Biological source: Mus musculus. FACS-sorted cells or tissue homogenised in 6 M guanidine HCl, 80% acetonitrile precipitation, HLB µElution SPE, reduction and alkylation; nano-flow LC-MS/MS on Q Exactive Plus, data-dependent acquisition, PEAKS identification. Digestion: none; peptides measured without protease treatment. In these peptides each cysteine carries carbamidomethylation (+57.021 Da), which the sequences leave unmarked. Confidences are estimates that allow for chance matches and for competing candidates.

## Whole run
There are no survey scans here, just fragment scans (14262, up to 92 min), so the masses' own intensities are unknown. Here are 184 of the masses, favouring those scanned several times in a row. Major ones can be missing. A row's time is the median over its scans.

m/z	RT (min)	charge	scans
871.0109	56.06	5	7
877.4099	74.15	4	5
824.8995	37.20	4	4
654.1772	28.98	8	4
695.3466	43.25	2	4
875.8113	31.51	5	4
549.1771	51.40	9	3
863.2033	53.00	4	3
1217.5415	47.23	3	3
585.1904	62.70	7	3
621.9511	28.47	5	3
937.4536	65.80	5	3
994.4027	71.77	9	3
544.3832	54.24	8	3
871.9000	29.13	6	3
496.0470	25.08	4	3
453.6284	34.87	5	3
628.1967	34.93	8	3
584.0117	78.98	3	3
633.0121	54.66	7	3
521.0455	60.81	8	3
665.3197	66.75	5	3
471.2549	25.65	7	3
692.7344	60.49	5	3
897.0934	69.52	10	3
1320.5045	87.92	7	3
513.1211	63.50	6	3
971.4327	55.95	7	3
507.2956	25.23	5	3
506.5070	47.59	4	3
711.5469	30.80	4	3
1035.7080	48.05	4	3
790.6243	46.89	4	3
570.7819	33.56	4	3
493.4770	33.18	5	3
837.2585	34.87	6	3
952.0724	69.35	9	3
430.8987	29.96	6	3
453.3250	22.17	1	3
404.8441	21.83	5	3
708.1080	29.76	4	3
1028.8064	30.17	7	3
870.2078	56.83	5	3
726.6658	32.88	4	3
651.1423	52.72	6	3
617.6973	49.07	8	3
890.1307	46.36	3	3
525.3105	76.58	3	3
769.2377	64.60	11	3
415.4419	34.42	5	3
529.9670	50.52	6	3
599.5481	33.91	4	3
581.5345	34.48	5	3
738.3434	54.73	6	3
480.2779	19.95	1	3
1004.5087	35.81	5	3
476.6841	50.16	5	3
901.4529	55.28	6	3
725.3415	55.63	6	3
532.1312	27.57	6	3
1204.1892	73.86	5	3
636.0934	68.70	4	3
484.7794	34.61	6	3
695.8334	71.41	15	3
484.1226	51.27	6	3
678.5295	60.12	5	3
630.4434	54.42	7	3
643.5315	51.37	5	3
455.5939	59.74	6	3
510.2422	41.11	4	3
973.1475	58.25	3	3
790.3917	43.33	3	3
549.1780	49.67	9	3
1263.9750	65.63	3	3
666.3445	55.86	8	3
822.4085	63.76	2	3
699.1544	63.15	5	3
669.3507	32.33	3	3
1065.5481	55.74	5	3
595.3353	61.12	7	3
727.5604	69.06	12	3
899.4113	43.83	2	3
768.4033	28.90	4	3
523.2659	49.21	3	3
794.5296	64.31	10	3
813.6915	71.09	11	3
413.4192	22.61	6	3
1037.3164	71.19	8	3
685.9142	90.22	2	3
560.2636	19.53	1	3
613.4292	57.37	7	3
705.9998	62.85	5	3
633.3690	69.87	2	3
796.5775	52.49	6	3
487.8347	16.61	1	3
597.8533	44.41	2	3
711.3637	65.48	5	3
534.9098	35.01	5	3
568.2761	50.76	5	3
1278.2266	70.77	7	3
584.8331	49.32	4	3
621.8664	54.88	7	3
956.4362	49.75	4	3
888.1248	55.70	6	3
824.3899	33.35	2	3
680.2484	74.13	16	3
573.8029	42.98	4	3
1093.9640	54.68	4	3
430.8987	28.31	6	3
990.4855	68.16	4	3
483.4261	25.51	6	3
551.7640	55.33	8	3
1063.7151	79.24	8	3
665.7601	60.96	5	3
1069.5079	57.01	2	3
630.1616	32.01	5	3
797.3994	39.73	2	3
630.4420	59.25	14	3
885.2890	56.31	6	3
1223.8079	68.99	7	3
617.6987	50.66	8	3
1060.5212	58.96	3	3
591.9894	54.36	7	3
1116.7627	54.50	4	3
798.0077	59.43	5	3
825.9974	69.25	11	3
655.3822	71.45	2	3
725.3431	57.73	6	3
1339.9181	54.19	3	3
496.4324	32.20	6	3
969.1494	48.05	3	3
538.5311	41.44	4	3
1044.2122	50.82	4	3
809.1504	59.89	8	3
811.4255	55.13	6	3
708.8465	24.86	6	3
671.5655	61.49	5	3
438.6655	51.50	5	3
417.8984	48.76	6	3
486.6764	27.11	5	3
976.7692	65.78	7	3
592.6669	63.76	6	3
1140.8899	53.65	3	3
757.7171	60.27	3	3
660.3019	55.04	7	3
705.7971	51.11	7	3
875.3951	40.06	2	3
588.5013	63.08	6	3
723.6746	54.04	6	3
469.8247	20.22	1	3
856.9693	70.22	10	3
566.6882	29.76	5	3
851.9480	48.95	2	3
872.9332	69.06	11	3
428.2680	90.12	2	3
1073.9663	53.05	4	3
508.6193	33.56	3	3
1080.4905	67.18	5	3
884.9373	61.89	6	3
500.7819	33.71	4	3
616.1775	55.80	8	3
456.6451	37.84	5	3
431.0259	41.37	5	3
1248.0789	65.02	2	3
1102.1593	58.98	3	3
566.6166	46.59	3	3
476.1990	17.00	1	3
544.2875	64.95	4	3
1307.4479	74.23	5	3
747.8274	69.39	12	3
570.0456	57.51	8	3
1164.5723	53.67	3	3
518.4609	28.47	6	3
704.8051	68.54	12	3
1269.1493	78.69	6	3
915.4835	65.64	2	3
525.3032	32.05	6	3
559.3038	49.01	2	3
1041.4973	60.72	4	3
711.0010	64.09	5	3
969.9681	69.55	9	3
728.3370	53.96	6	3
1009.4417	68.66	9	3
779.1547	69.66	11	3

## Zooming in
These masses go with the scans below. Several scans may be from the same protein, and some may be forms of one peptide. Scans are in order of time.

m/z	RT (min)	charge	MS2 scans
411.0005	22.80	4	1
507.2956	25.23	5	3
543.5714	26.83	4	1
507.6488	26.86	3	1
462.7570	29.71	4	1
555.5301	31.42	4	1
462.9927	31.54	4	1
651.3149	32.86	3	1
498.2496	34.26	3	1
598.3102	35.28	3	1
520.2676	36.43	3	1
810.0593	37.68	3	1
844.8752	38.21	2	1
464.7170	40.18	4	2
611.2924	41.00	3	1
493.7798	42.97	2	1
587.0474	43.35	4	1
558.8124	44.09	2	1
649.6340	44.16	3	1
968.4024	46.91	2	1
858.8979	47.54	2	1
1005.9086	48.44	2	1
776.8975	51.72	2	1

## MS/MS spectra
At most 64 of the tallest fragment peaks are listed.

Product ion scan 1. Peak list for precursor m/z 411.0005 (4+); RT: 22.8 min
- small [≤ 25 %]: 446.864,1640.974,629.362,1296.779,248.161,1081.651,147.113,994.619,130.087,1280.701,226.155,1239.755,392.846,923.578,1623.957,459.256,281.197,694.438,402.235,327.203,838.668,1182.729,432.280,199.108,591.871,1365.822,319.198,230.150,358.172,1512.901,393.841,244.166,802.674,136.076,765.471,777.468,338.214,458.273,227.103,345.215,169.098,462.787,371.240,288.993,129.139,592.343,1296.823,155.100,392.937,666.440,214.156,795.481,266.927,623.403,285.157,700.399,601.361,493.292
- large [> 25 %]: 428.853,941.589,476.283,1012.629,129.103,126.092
ID: KKDSIQAGVKRVSKP
Certainty: probable, 90%
Explained peaks:
941.59	y(9)
129.10	b(2)++
1640.97	precursor
226.16	y(2)-H2O
923.58	y(9)-H2O
459.26	b(4)
1182.73	y(11)
591.87	y(11)++
1512.90	y(14)
244.17	y(2)
462.79	y(9)-NH3++
700.40	b(6)

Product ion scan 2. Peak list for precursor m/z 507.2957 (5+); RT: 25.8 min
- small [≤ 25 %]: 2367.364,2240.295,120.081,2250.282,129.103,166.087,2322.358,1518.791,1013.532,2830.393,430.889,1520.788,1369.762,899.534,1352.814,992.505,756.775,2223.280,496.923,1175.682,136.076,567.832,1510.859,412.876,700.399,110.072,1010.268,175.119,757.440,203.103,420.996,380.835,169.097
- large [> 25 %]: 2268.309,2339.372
ID: (ac)-SSKRAKAKTTKKRPQRATSNVF
Certainty: possible, 60%
Runners-up: another sequence or form (possible, 40%)
Explained peaks:
2268.31	b(20)
2339.37	a(21)
2367.36	b(21)
2240.30	a(20)
120.08	F immonium
2250.28	b(20)-H2O
166.09	y(1)
899.53	b(8)
756.78	b(20)+++
1175.68	b(21)-NH3++
700.40	b(6)
203.10	int TT

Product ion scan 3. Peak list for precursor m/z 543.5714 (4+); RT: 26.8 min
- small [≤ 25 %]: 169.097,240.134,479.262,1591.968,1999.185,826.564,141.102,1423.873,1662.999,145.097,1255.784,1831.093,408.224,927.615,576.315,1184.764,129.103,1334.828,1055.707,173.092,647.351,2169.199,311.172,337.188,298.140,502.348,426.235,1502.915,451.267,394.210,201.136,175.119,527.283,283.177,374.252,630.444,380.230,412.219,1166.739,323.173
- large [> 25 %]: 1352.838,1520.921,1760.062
ID: TAPAAPAAPAPAEKTPVKKKAR
Certainty: confident, 99%
Explained peaks:
1352.84	y(12)
1520.92	y(14)
1760.06	y(17)
169.10	int AP
240.13	int APA
479.26	int PAAPAA
1591.97	y(15)
1999.19	y(20)
826.56	y(7)
141.10	int AP-CO
1423.87	y(13)
1663.00	y(16)
145.10	a(2)
1255.78	y(11)
1831.09	y(18)
408.22	int PAAPA
927.62	y(8)
1334.83	y(12)-H2O
1055.71	y(9)
173.09	b(2)
311.17	int APAA
337.19	int PAAP
298.14	int PAE
502.35	y(4)
426.24	int PAEK
1502.92	y(14)-H2O
394.21	b(5)-H2O
175.12	y(1)
527.28	int PAEKT
374.25	y(3)
630.44	y(5)
412.22	b(5)
1166.74	y(10)-H2O
323.17	b(4)-H2O

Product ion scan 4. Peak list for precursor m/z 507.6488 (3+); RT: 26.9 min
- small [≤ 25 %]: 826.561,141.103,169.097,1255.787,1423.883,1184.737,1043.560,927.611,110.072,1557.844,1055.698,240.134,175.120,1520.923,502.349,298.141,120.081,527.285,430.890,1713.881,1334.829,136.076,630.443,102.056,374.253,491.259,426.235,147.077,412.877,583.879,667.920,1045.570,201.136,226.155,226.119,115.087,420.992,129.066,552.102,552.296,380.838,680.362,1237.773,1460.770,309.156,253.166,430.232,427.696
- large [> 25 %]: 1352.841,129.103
Compared with scan 3, this peptide measures about 650.33 Da lighter. The peaks in common include that scan's y(4), y(5), y(7), y(8), y(9), y(11), y(12) and y(13).
ID: PAPAEKTPVKKKAR
Certainty: confident, 99%
Explained peaks:
1352.84	y(12)
826.56	y(7)
141.10	a(2)
169.10	b(2)
1255.79	y(11)
1423.88	y(13)
1184.74	y(10)
927.61	y(8)
1055.70	y(9)
240.13	int APA
175.12	y(1)
1520.92	precursor
502.35	y(4)
298.14	int PAE
527.29	int PAEKT
1334.83	y(12)-H2O
630.44	y(5)
102.06	E immonium
374.25	y(3)
426.24	int PAEK
583.88	y(10)-H2O++
667.92	y(12)-H2O++
1237.77	y(11)-H2O
430.23	int AEKT

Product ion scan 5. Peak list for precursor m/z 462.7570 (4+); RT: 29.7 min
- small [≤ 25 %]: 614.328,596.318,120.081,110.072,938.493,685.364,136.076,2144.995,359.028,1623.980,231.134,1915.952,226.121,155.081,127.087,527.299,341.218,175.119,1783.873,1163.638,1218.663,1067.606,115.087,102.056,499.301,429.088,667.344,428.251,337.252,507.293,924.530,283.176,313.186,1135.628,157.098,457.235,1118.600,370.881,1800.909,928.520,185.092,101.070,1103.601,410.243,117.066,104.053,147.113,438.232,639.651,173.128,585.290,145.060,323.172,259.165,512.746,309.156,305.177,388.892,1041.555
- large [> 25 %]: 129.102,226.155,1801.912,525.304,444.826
ID: GPKPFSAPKPQTSPSPKP
Certainty: confident, 99%
Explained peaks:
226.16	y(2)-H2O
525.30	y(5)
614.33	b(6)
596.32	b(6)-H2O
120.08	F immonium
938.49	y(9)
685.36	b(7)
155.08	b(2)
127.09	a(2)
527.30	b(5)
341.22	y(3)
1163.64	y(11)
1218.66	b(12)-H2O
499.30	a(5)
428.25	y(4)
507.29	y(5)-H2O
283.18	b(3)
313.19	int SPK
1135.63	b(11)
1118.60	b(11)-NH3
101.07	Q immonium
410.24	y(4)-H2O

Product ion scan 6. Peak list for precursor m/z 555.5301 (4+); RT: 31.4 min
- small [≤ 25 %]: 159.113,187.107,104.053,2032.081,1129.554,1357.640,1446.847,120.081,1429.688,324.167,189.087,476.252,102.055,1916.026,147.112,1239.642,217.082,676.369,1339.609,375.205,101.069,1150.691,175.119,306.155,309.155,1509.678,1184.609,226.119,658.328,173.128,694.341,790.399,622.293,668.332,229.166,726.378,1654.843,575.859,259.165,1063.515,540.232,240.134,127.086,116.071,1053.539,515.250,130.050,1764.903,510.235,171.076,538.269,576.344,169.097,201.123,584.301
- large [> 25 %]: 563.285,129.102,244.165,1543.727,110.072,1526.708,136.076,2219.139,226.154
ID: SVHTDKPKYQMNNISTMPK
Certainty: confident, 99%
Explained peaks:
563.29	y(5)
129.10	y(1)-H2O
244.17	y(2)
1543.73	b(13)
110.07	H immonium
1526.71	b(13)-NH3
136.08	Y immonium
226.15	y(2)-H2O
159.11	a(2)
187.11	b(2)
104.05	M immonium
1429.69	b(12)
324.17	b(3)
189.09	int ST
476.25	y(4)
147.11	y(1)
217.08	int TD
676.37	y(6)
375.21	y(3)
306.16	b(3)-H2O
1184.61	b(10)
658.33	b(11)++
173.13	int IS-CO
668.33	b(6)
515.25	b(13)+++
171.08	int ST-H2O
169.10	b(2)-H2O
201.12	int IS

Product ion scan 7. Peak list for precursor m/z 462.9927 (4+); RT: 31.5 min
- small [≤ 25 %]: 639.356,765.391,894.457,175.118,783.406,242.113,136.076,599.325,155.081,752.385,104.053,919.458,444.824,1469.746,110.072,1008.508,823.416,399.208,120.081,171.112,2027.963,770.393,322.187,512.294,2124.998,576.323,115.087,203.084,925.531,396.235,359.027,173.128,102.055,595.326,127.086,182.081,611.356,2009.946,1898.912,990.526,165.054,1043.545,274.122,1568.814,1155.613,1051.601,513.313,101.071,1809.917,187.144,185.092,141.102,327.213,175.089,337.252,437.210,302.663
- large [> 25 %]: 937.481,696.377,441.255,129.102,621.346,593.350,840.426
ID: RAVNPTMAAPGSPSLSHR
Certainty: confident, 99%
Explained peaks:
937.48	y(9)
696.38	y(6)
441.26	b(4)
621.35	b(6)-H2O
840.43	y(8)
639.36	b(6)
765.39	y(7)-H2O
894.46	b(9)-H2O
175.12	y(1)
783.41	y(7)
242.11	int PGS
599.33	y(5)
155.08	int PG
752.39	b(7)-H2O
104.05	M immonium
110.07	H immonium
1008.51	y(10)
823.42	b(8)-H2O
399.21	y(3)
171.11	int AV
770.39	b(7)
512.29	y(4)
203.08	int MA
127.09	int PG-CO
611.36	a(6)
274.12	int MAA
185.09	int SP
327.21	b(3)
175.09	int MA-CO

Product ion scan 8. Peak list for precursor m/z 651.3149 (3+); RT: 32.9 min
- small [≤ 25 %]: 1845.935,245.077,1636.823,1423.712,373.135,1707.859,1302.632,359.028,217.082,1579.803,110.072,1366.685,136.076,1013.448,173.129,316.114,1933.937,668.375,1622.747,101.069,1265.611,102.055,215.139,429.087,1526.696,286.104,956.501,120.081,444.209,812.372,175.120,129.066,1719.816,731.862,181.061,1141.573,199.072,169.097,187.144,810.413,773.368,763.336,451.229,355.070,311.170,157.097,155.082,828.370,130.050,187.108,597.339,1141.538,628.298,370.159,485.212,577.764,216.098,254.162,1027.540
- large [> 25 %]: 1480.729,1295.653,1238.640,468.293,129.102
ID: DEAGVGGAGPGGACKAEPRPV
Certainty: confident, 99%
Explained peaks:
1480.73	y(16)
1295.65	y(13)
1238.64	y(12)
468.29	y(4)
129.10	int GV-CO
245.08	b(2)
1636.82	y(18)
1423.71	y(15)
373.14	b(4)
1707.86	y(19)
217.08	a(2)
1579.80	y(17)
1366.69	y(14)
316.11	b(3)
668.38	y(6)
102.06	E immonium
215.14	y(2)
956.50	y(8)
129.07	int AG
731.86	y(16)-H2O++
1141.57	y(11)
157.10	int GV
155.08	int GP
597.34	y(5)
254.16	int PR
1027.54	y(9)

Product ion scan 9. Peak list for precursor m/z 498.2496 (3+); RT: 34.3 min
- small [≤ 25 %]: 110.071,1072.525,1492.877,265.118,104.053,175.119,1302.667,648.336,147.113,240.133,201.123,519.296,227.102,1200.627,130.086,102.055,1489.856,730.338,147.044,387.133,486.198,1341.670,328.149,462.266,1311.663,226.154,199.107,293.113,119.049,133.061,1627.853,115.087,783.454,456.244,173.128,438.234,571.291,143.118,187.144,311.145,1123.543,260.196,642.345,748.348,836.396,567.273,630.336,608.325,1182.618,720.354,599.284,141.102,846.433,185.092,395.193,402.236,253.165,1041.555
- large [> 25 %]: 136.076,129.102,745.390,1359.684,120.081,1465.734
ID: YEKPETPECVLK
Certainty: confident, 99%
Explained peaks:
136.08	Y immonium
129.10	y(1)-H2O
745.39	y(6)
1072.53	y(9)
265.12	a(2)
648.34	y(5)
147.11	y(1)
519.30	y(4)
1200.63	y(10)
130.09	y(1)-NH3
102.06	E immonium
730.34	b(6)-H2O
387.13	int PEC
486.20	int PECV
328.15	int PET
1311.66	y(11)-H2O
293.11	b(2)
456.24	int KPET
260.20	y(2)
748.35	b(6)
1182.62	y(10)-H2O
720.35	a(6)
599.28	int PECVL
846.43	y(7)

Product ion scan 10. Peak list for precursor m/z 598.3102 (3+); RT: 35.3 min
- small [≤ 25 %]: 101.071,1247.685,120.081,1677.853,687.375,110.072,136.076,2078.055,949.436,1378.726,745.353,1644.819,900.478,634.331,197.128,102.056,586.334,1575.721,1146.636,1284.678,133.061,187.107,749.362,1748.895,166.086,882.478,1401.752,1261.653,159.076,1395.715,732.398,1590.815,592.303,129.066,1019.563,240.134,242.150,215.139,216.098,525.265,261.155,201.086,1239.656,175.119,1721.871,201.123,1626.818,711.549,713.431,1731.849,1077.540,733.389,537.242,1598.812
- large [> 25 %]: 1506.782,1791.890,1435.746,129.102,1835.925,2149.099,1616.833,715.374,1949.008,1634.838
ID: ASQAGMTGYGRPRQIIS
Certainty: confident, 99%
Explained peaks:
1506.78	y(14)
1435.75	y(13)
1616.83	y(15)-H2O
1634.84	y(15)
101.07	Q immonium
1247.69	y(11)
136.08	Y immonium
1378.73	y(12)
1146.64	y(10)
159.08	b(2)
592.30	precursor-H2O+++
1721.87	y(16)
201.12	y(2)-H2O
713.43	y(6)

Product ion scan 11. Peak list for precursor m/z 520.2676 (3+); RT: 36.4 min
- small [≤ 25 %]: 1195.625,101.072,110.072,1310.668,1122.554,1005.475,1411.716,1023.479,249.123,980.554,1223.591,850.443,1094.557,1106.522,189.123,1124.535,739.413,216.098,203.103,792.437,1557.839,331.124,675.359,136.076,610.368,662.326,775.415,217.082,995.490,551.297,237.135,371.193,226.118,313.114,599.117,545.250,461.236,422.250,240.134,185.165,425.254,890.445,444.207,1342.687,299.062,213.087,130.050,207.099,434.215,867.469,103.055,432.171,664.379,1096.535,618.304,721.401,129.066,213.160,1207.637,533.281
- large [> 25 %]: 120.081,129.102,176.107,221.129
ID: FTDSQLQEGKHVIG
Certainty: confident, 99%
Explained peaks:
120.08	F immonium
221.13	a(2)
101.07	Q immonium
110.07	H immonium
1310.67	y(12)
1411.72	y(13)
249.12	b(2)
980.55	y(9)
850.44	y(8)-NH3
189.12	y(2)
739.41	y(7)
216.10	int SQ
331.12	int DSQ
610.37	y(6)
217.08	int TD
237.14	int HV
371.19	int LQE
313.11	int DSQ-H2O
422.25	int GKHV
185.17	int VI-CO
425.25	y(4)
444.21	int DSQL
867.47	y(8)
432.17	int TDSQ
721.40	y(7)-H2O
213.16	int VI

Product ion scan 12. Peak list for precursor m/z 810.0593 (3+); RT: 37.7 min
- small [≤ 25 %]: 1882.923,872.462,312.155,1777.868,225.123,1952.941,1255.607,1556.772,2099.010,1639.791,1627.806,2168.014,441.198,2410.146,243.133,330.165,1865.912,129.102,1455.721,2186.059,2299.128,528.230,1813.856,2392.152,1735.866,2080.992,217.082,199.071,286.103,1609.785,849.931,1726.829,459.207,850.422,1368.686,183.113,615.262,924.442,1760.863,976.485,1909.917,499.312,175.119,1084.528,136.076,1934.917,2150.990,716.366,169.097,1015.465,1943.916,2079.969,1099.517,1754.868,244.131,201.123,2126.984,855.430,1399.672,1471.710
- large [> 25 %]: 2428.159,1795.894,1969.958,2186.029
ID: (ac)-SISESSPAATSLPNGDCGRPRAR
Certainty: confident, 99%
Explained peaks:
2428.16	precursor
1795.89	y(17)
1969.96	y(19)
2186.03	y(21)
1882.92	y(18)
872.46	y(7)
312.16	b(3)-H2O
1777.87	y(17)-H2O
225.12	b(2)-H2O
1952.94	y(19)-NH3
1255.61	y(11)
1556.77	y(14)
2099.01	y(20)
1627.81	y(15)
2168.01	y(21)-H2O
441.20	b(4)-H2O
243.13	b(2)
330.17	b(3)
1865.91	y(18)-NH3
1455.72	y(13)
2299.13	y(22)
528.23	b(5)-H2O
2080.99	y(20)-H2O
217.08	int SE
199.07	int SE-H2O
1609.79	y(15)-H2O
849.93	y(16)++
459.21	b(4)
1368.69	y(12)
183.11	int IS-H2O
615.26	b(6)-H2O
976.49	y(19)-H2O++
499.31	y(4)
175.12	y(1)
169.10	int PA
244.13	int AAT
201.12	int IS
855.43	y(7)-NH3

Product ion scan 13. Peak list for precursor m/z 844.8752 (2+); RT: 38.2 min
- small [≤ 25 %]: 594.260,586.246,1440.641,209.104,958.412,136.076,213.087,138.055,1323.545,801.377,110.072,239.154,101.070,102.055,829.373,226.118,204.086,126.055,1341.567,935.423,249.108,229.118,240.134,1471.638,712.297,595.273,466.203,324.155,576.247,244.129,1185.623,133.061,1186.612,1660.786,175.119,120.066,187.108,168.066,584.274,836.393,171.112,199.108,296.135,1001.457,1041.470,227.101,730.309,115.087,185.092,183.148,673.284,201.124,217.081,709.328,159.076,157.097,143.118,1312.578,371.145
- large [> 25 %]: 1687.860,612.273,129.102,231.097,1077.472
ID: AHSSTQPPEFDSGVET
Certainty: confident, 99%
Explained peaks:
612.27	b(6)
231.10	y(2)-H2O
1077.47	y(10)
594.26	b(6)-H2O
1440.64	b(14)
209.10	b(2)
1323.55	b(13)-H2O
110.07	H immonium
101.07	Q immonium
102.06	y(1)-H2O
226.12	int SGV-H2O
1341.57	b(13)
935.42	b(9)
249.11	y(2)
466.20	b(5)-H2O
324.16	int PPE
244.13	int SGV
120.07	y(1)
296.14	b(3)
673.28	int PPEFDS
709.33	b(7)

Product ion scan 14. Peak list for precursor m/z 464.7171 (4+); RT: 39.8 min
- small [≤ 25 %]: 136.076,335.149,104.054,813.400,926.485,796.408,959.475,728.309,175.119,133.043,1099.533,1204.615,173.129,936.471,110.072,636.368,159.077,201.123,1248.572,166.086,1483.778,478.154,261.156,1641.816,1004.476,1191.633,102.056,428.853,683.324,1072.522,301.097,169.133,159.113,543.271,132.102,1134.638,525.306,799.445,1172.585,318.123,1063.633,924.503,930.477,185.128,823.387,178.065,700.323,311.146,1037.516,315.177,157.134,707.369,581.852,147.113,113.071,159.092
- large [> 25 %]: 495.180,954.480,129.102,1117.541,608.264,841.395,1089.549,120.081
ID: GTCSKGHLLYMLCCR
Certainty: confident, 99%
Explained peaks:
495.18	y(3)
954.48	b(9)
1117.54	b(10)
608.26	y(4)
841.40	b(8)
1089.55	a(10)
136.08	Y immonium
335.15	y(2)
104.05	M immonium
813.40	a(8)
926.49	a(9)
728.31	b(7)
175.12	y(1)
133.04	C(cam) immonium
1099.53	b(10)-H2O
936.47	b(9)-H2O
110.07	H immonium
159.08	b(2)
1248.57	b(11)
478.15	y(3)-NH3
301.10	b(3)-H2O
318.12	y(2)-NH3
823.39	b(8)-H2O
700.32	a(7)

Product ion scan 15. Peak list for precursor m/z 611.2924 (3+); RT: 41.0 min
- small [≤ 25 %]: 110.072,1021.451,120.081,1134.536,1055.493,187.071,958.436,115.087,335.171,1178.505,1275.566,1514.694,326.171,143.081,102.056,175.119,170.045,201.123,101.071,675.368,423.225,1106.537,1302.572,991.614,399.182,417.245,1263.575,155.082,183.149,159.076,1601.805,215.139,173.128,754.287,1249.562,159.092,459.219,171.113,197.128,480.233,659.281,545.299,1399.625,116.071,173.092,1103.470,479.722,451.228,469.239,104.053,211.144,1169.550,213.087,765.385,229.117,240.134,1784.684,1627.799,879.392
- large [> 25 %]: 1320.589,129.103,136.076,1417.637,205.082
ID: AAGYPHATHDLEGPPLDA
Certainty: probable, 90%
Explained peaks:
1320.59	b(13)
136.08	Y immonium
1417.64	b(14)
205.08	y(2)
110.07	H immonium
1021.45	b(10)
1134.54	b(11)
187.07	y(2)-H2O
115.09	a(2)
1514.69	b(15)
326.17	int PLD
143.08	b(2)
102.06	E immonium
201.12	int DL-CO
423.23	int PPLD
1106.54	a(11)
1302.57	b(13)-H2O
1263.58	b(12)
155.08	int GP
183.15	int PL-CO
1399.63	b(14)-H2O
173.09	int AT
211.14	int PL
229.12	int DL
1627.80	b(16)

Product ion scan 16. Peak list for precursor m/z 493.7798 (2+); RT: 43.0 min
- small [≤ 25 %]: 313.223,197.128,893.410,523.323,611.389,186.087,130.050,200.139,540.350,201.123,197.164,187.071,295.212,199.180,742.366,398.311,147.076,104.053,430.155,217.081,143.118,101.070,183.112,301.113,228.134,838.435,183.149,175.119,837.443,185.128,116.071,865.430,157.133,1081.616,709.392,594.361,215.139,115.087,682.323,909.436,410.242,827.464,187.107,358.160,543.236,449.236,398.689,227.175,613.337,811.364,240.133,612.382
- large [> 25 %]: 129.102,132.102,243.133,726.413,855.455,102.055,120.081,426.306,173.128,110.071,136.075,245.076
ID: KALINADEL
Certainty: confident, 98%
Explained peaks:
132.10	y(1)
243.13	y(2)-H2O
726.41	b(7)
855.46	b(8)
102.06	E immonium
426.31	b(4)
313.22	b(3)
523.32	b(5)-NH3
611.39	b(6)
200.14	b(2)
540.35	b(5)
295.21	b(3)-H2O
398.31	a(4)
430.16	int NADE
183.11	b(2)-NH3
301.11	int NAD
838.44	b(8)-NH3
837.44	b(8)-H2O
709.39	b(7)-NH3
594.36	b(6)-NH3
827.46	a(8)
358.16	y(3)-H2O
543.24	y(5)-H2O

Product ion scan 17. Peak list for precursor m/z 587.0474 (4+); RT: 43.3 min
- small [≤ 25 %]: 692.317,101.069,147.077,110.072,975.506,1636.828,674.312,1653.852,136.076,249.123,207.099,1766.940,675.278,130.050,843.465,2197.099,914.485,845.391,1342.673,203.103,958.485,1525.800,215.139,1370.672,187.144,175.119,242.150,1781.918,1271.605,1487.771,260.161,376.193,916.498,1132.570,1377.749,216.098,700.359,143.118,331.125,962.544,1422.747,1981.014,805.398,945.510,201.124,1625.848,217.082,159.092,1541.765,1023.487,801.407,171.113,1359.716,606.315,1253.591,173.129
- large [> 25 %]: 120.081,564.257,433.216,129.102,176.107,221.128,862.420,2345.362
Compared with scan 11, this peptide measures about 786.38 Da heavier. Shared peaks include scan 11's b(2). Moved by the same mass: scan 11's y(2) to 975.51 (y(9) here), y(7) to 1525.80 (y(14) here), y(9) to 1766.94 (y(16) here).
ID: FTDSQLQEGKHVIGLQMGSNR
Certainty: confident, 99%
Explained peaks:
120.08	F immonium
564.26	y(5)
433.22	y(4)
221.13	a(2)
862.42	y(8)
692.32	b(6)
110.07	H immonium
975.51	y(9)
1636.83	b(15)-NH3
674.31	b(6)-H2O
1653.85	b(15)
249.12	b(2)
1766.94	y(16)
845.39	y(8)-NH3
1342.67	a(12)
958.49	y(9)-NH3
1525.80	y(14)
1370.67	b(12)
175.12	y(1)
242.15	int QL
1781.92	b(16)
1271.61	b(11)
376.19	y(3)
216.10	int SQ
143.12	int IG-CO
331.13	int DSQ
805.40	y(7)
217.08	int TD
171.11	int IG
606.32	y(11)++
1253.59	b(11)-H2O

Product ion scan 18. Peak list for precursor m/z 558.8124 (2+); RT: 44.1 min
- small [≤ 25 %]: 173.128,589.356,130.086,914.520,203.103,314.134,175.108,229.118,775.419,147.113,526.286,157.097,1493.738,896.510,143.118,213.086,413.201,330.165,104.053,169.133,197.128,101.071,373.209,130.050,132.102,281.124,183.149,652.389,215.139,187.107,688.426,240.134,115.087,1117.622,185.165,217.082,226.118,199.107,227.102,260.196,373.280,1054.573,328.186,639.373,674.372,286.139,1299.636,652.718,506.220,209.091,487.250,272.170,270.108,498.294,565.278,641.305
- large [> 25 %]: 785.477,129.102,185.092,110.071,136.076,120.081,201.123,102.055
ID: TTEPVSELLK
Certainty: confident, 99%
Explained peaks:
785.48	y(7)
129.10	y(1)-H2O
185.09	b(2)-H2O
102.06	E immonium
589.36	y(5)
130.09	y(1)-NH3
914.52	y(8)
203.10	b(2)
314.13	b(3)-H2O
175.11	a(2)
147.11	y(1)
526.29	int PVSEL
896.51	y(8)-H2O
413.20	int EPVS
330.17	int SEL
688.43	y(6)
260.20	y(2)
373.28	y(3)
639.37	int PVSELL

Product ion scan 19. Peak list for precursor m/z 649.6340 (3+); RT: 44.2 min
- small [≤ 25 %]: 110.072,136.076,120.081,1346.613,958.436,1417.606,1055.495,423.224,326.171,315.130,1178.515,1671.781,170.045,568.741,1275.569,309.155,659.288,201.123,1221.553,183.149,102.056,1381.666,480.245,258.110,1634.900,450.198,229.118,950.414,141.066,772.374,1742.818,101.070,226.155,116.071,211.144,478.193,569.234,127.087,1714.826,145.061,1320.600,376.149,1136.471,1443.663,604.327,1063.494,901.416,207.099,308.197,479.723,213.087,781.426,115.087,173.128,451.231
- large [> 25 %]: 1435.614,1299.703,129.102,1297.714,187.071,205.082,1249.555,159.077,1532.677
Against scan 15, this peptide measures about 115.02 Da heavier. Shared peaks include that scan's y(2). Shifted by that mass: scan 15's b(2) to 258.11 (b(3) here), b(10) to 1136.47 (b(11) here), b(11) to 1249.56 (b(12) here), b(13) to 1435.61 (b(14) here), b(14) to 1532.68 (b(15) here).
ID: DAAGYPHATHDLEGPPLDA
Certainty: confident, 99%
Explained peaks:
1435.61	b(14)
187.07	b(2)
205.08	y(2)
1249.56	b(12)
159.08	a(2)
1532.68	b(15)
110.07	H immonium
136.08	Y immonium
1417.61	b(14)-H2O
423.22	int PPLD
326.17	int PLD
315.13	b(4)
1671.78	y(16)-H2O
568.74	b(11)++
659.29	int PHATHD
201.12	int DL-CO
183.15	int PL-CO
102.06	E immonium
258.11	b(3)
450.20	a(5)
229.12	int DL
1742.82	b(17)
211.14	int PL
478.19	b(5)
1714.83	a(17)
1136.47	b(11)
1063.49	y(10)
308.20	int PPL

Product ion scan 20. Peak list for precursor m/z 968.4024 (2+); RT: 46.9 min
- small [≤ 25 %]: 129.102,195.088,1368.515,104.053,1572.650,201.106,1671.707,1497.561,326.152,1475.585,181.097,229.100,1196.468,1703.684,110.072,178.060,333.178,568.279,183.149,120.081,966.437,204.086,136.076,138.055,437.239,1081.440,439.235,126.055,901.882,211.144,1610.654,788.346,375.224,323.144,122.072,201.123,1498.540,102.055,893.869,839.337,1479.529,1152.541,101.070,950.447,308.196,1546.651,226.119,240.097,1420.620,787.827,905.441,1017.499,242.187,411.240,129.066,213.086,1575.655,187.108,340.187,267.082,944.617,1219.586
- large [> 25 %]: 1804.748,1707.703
ID: MPPLEGDDDTSRMEEVD
Certainty: confident, 99%
Explained peaks:
1804.75	y(16)
1707.70	y(15)
1368.52	y(12)
104.05	M immonium
201.11	a(2)
1497.56	y(13)
326.15	b(3)
229.10	b(2)
1196.47	y(10)
1703.68	b(15)
568.28	b(5)
183.15	int PL-CO
437.24	int PPLE
1081.44	y(9)
439.24	b(4)
901.88	b(16)++
211.14	int PL
1610.65	y(14)
102.06	E immonium
893.87	y(16)-H2O++
308.20	int PPL
787.83	b(14)++
411.24	a(4)
340.19	int PLE

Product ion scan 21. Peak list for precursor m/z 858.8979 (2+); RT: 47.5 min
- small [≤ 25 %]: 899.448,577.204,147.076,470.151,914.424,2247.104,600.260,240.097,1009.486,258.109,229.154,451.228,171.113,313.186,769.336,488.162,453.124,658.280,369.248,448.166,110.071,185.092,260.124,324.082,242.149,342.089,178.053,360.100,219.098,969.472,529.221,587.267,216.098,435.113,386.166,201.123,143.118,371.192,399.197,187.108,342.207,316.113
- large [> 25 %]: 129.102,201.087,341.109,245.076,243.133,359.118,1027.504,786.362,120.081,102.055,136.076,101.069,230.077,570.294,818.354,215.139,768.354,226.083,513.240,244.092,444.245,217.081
ID: LAQQESEIAGIENDEA
Certainty: confident, 99%
Explained peaks:
201.09	y(2)-H2O
341.11	int END-H2O
359.12	int END
1027.50	b(10)
786.36	b(7)
102.06	E immonium
570.29	b(5)
818.35	y(8)
768.35	b(7)-H2O
899.45	b(8)
577.20	y(5)
1009.49	b(10)-H2O
313.19	b(3)
769.34	b(7)-NH3
488.16	int ENDE
448.17	y(4)
242.15	int IAG
219.10	y(2)
386.17	int QQE
371.19	int EIAG
316.11	y(3)-H2O

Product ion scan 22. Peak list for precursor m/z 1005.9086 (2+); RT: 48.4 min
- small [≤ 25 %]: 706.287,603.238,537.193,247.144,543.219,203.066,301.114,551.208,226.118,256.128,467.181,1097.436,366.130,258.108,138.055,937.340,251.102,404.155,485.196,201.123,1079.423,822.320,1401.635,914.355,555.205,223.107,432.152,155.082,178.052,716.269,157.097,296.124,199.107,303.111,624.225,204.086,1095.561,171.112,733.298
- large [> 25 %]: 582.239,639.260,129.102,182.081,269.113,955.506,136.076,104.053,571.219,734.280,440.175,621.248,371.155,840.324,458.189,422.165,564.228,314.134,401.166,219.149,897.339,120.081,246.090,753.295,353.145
ID: GVMNGEYYQESNGPTDSY
Certainty: confident, 99%
Explained peaks:
582.24	y(5)
639.26	y(6)
129.10	a(2)
182.08	y(1)
269.11	y(2)
136.08	Y immonium
104.05	M immonium
571.22	b(6)-NH3
734.28	b(7)-NH3
621.25	y(6)-H2O
371.16	int GPTD
564.23	y(5)-H2O
314.13	int PTD
401.17	int PTDS
897.34	b(8)-NH3
246.09	int MN
203.07	int DS
301.11	int NGE
256.13	int GPT
467.18	y(4)-H2O
1097.44	y(10)
366.13	y(3)-H2O
258.11	int QE
251.10	y(2)-H2O
1079.42	y(10)-H2O
822.32	y(8)-H2O
432.15	int MNGE
155.08	int GP
157.10	b(2)
296.12	int PTD-H2O
199.11	int PT
303.11	int MNG
171.11	int PT-CO
733.30	b(7)-H2O

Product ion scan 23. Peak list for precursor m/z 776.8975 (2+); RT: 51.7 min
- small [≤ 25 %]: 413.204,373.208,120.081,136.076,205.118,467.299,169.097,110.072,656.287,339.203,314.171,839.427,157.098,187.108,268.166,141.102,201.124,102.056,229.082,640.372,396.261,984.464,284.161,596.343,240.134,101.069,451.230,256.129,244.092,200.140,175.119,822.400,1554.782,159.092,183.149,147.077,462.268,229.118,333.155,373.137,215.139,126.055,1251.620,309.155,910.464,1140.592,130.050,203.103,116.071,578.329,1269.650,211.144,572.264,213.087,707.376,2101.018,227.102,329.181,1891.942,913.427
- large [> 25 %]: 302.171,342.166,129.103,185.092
ID: (ac)-ADLANEEKPAVAPSV
Certainty: confident, 98%
Explained peaks:
302.17	y(3)
342.17	b(3)
185.09	int PS
413.20	b(4)
373.21	y(4)
205.12	y(2)
169.10	int PA
656.29	b(6)
339.20	int PAVA
314.17	a(3)
157.10	int PS-CO
187.11	y(2)-H2O
268.17	int PAV
141.10	int PA-CO
201.12	int DL-CO
102.06	E immonium
229.08	b(2)
640.37	y(7)
396.26	int KPAV
284.16	y(3)-H2O
256.13	int APS
244.09	int NE
229.12	int DL
373.14	int NEE
1251.62	b(12)
1140.59	y(11)
913.43	b(8)

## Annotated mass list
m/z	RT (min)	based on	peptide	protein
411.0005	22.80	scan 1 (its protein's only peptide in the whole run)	KKDSIQAGVKRVSKP	Gprasp1 (rests on one peptide)
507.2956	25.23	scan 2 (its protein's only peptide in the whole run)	(ac)-SSKRAKAKTTKKRPQRATSNVF (uncertain)	Myl9, if the peptide is right (rests on one peptide)
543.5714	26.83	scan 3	TAPAAPAAPAPAEKTPVKKKAR	H1-4
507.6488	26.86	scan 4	PAPAEKTPVKKKAR	H1-4
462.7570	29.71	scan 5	GPKPFSAPKPQTSPSPKP	Cap1
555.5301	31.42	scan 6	SVHTDKPKYQMNNISTMPK	Tjp1
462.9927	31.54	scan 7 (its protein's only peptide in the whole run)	RAVNPTMAAPGSPSLSHR	Tns1 (rests on one peptide)
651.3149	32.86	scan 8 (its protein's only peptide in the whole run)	DEAGVGGAGPGGACKAEPRPV	Hnrnpul2 (rests on one peptide)
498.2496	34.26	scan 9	YEKPETPECVLK	Papss2
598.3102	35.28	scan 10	ASQAGMTGYGRPRQIIS	Tagln
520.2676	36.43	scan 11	FTDSQLQEGKHVIG	Tagln
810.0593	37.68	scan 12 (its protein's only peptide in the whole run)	(ac)-SISESSPAATSLPNGDCGRPRAR	Adss2 (rests on one peptide)
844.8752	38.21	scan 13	AHSSTQPPEFDSGVET	Tjp1
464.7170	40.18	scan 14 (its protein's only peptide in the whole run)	GTCSKGHLLYMLCCR	Defa24 (rests on one peptide)
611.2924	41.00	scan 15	AAGYPHATHDLEGPPLDA	Pcbp1
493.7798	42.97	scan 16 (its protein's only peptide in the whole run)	KALINADEL	Sptan1 (rests on one peptide)
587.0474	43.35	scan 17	FTDSQLQEGKHVIGLQMGSNR	Tagln
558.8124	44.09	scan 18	TTEPVSELLK	Ctsd
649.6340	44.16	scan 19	DAAGYPHATHDLEGPPLDA	Pcbp1
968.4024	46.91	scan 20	MPPLEGDDDTSRMEEVD	Hsp90aa1
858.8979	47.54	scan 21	LAQQESEIAGIENDEA	Clta
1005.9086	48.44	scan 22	GVMNGEYYQESNGPTDSY	Clta
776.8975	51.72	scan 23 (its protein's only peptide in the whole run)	(ac)-ADLANEEKPAVAPSV	Ranbp3 (rests on one peptide)

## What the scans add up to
- Scans 3 and 4: 2 peptides of Histone H1.4 (H1-4, P43274). These scans cover residues 4-25 of its 219 residues.
- Scans 6 and 13: 2 peptides of Tight junction protein 1 (Tjp1, P39447). These scans cover residues 1574-1589 and 1591-1609 of its 1745 residues.
- Scans 10, 11 and 17: 3 peptides of Transgelin (Tagln, P37804). These scans cover residues 163-183 and 185-201 of its 201 residues.
- Scans 15 and 19: 2 peptides of Poly(rC)-binding protein 1 (Pcbp1, P60335). These scans cover residues 203-221 of its 356 residues.
- Scans 21 and 22: 2 peptides of Clathrin light chain A (Clta, O08585). These scans cover residues 36-51 and 76-93 of its 235 residues.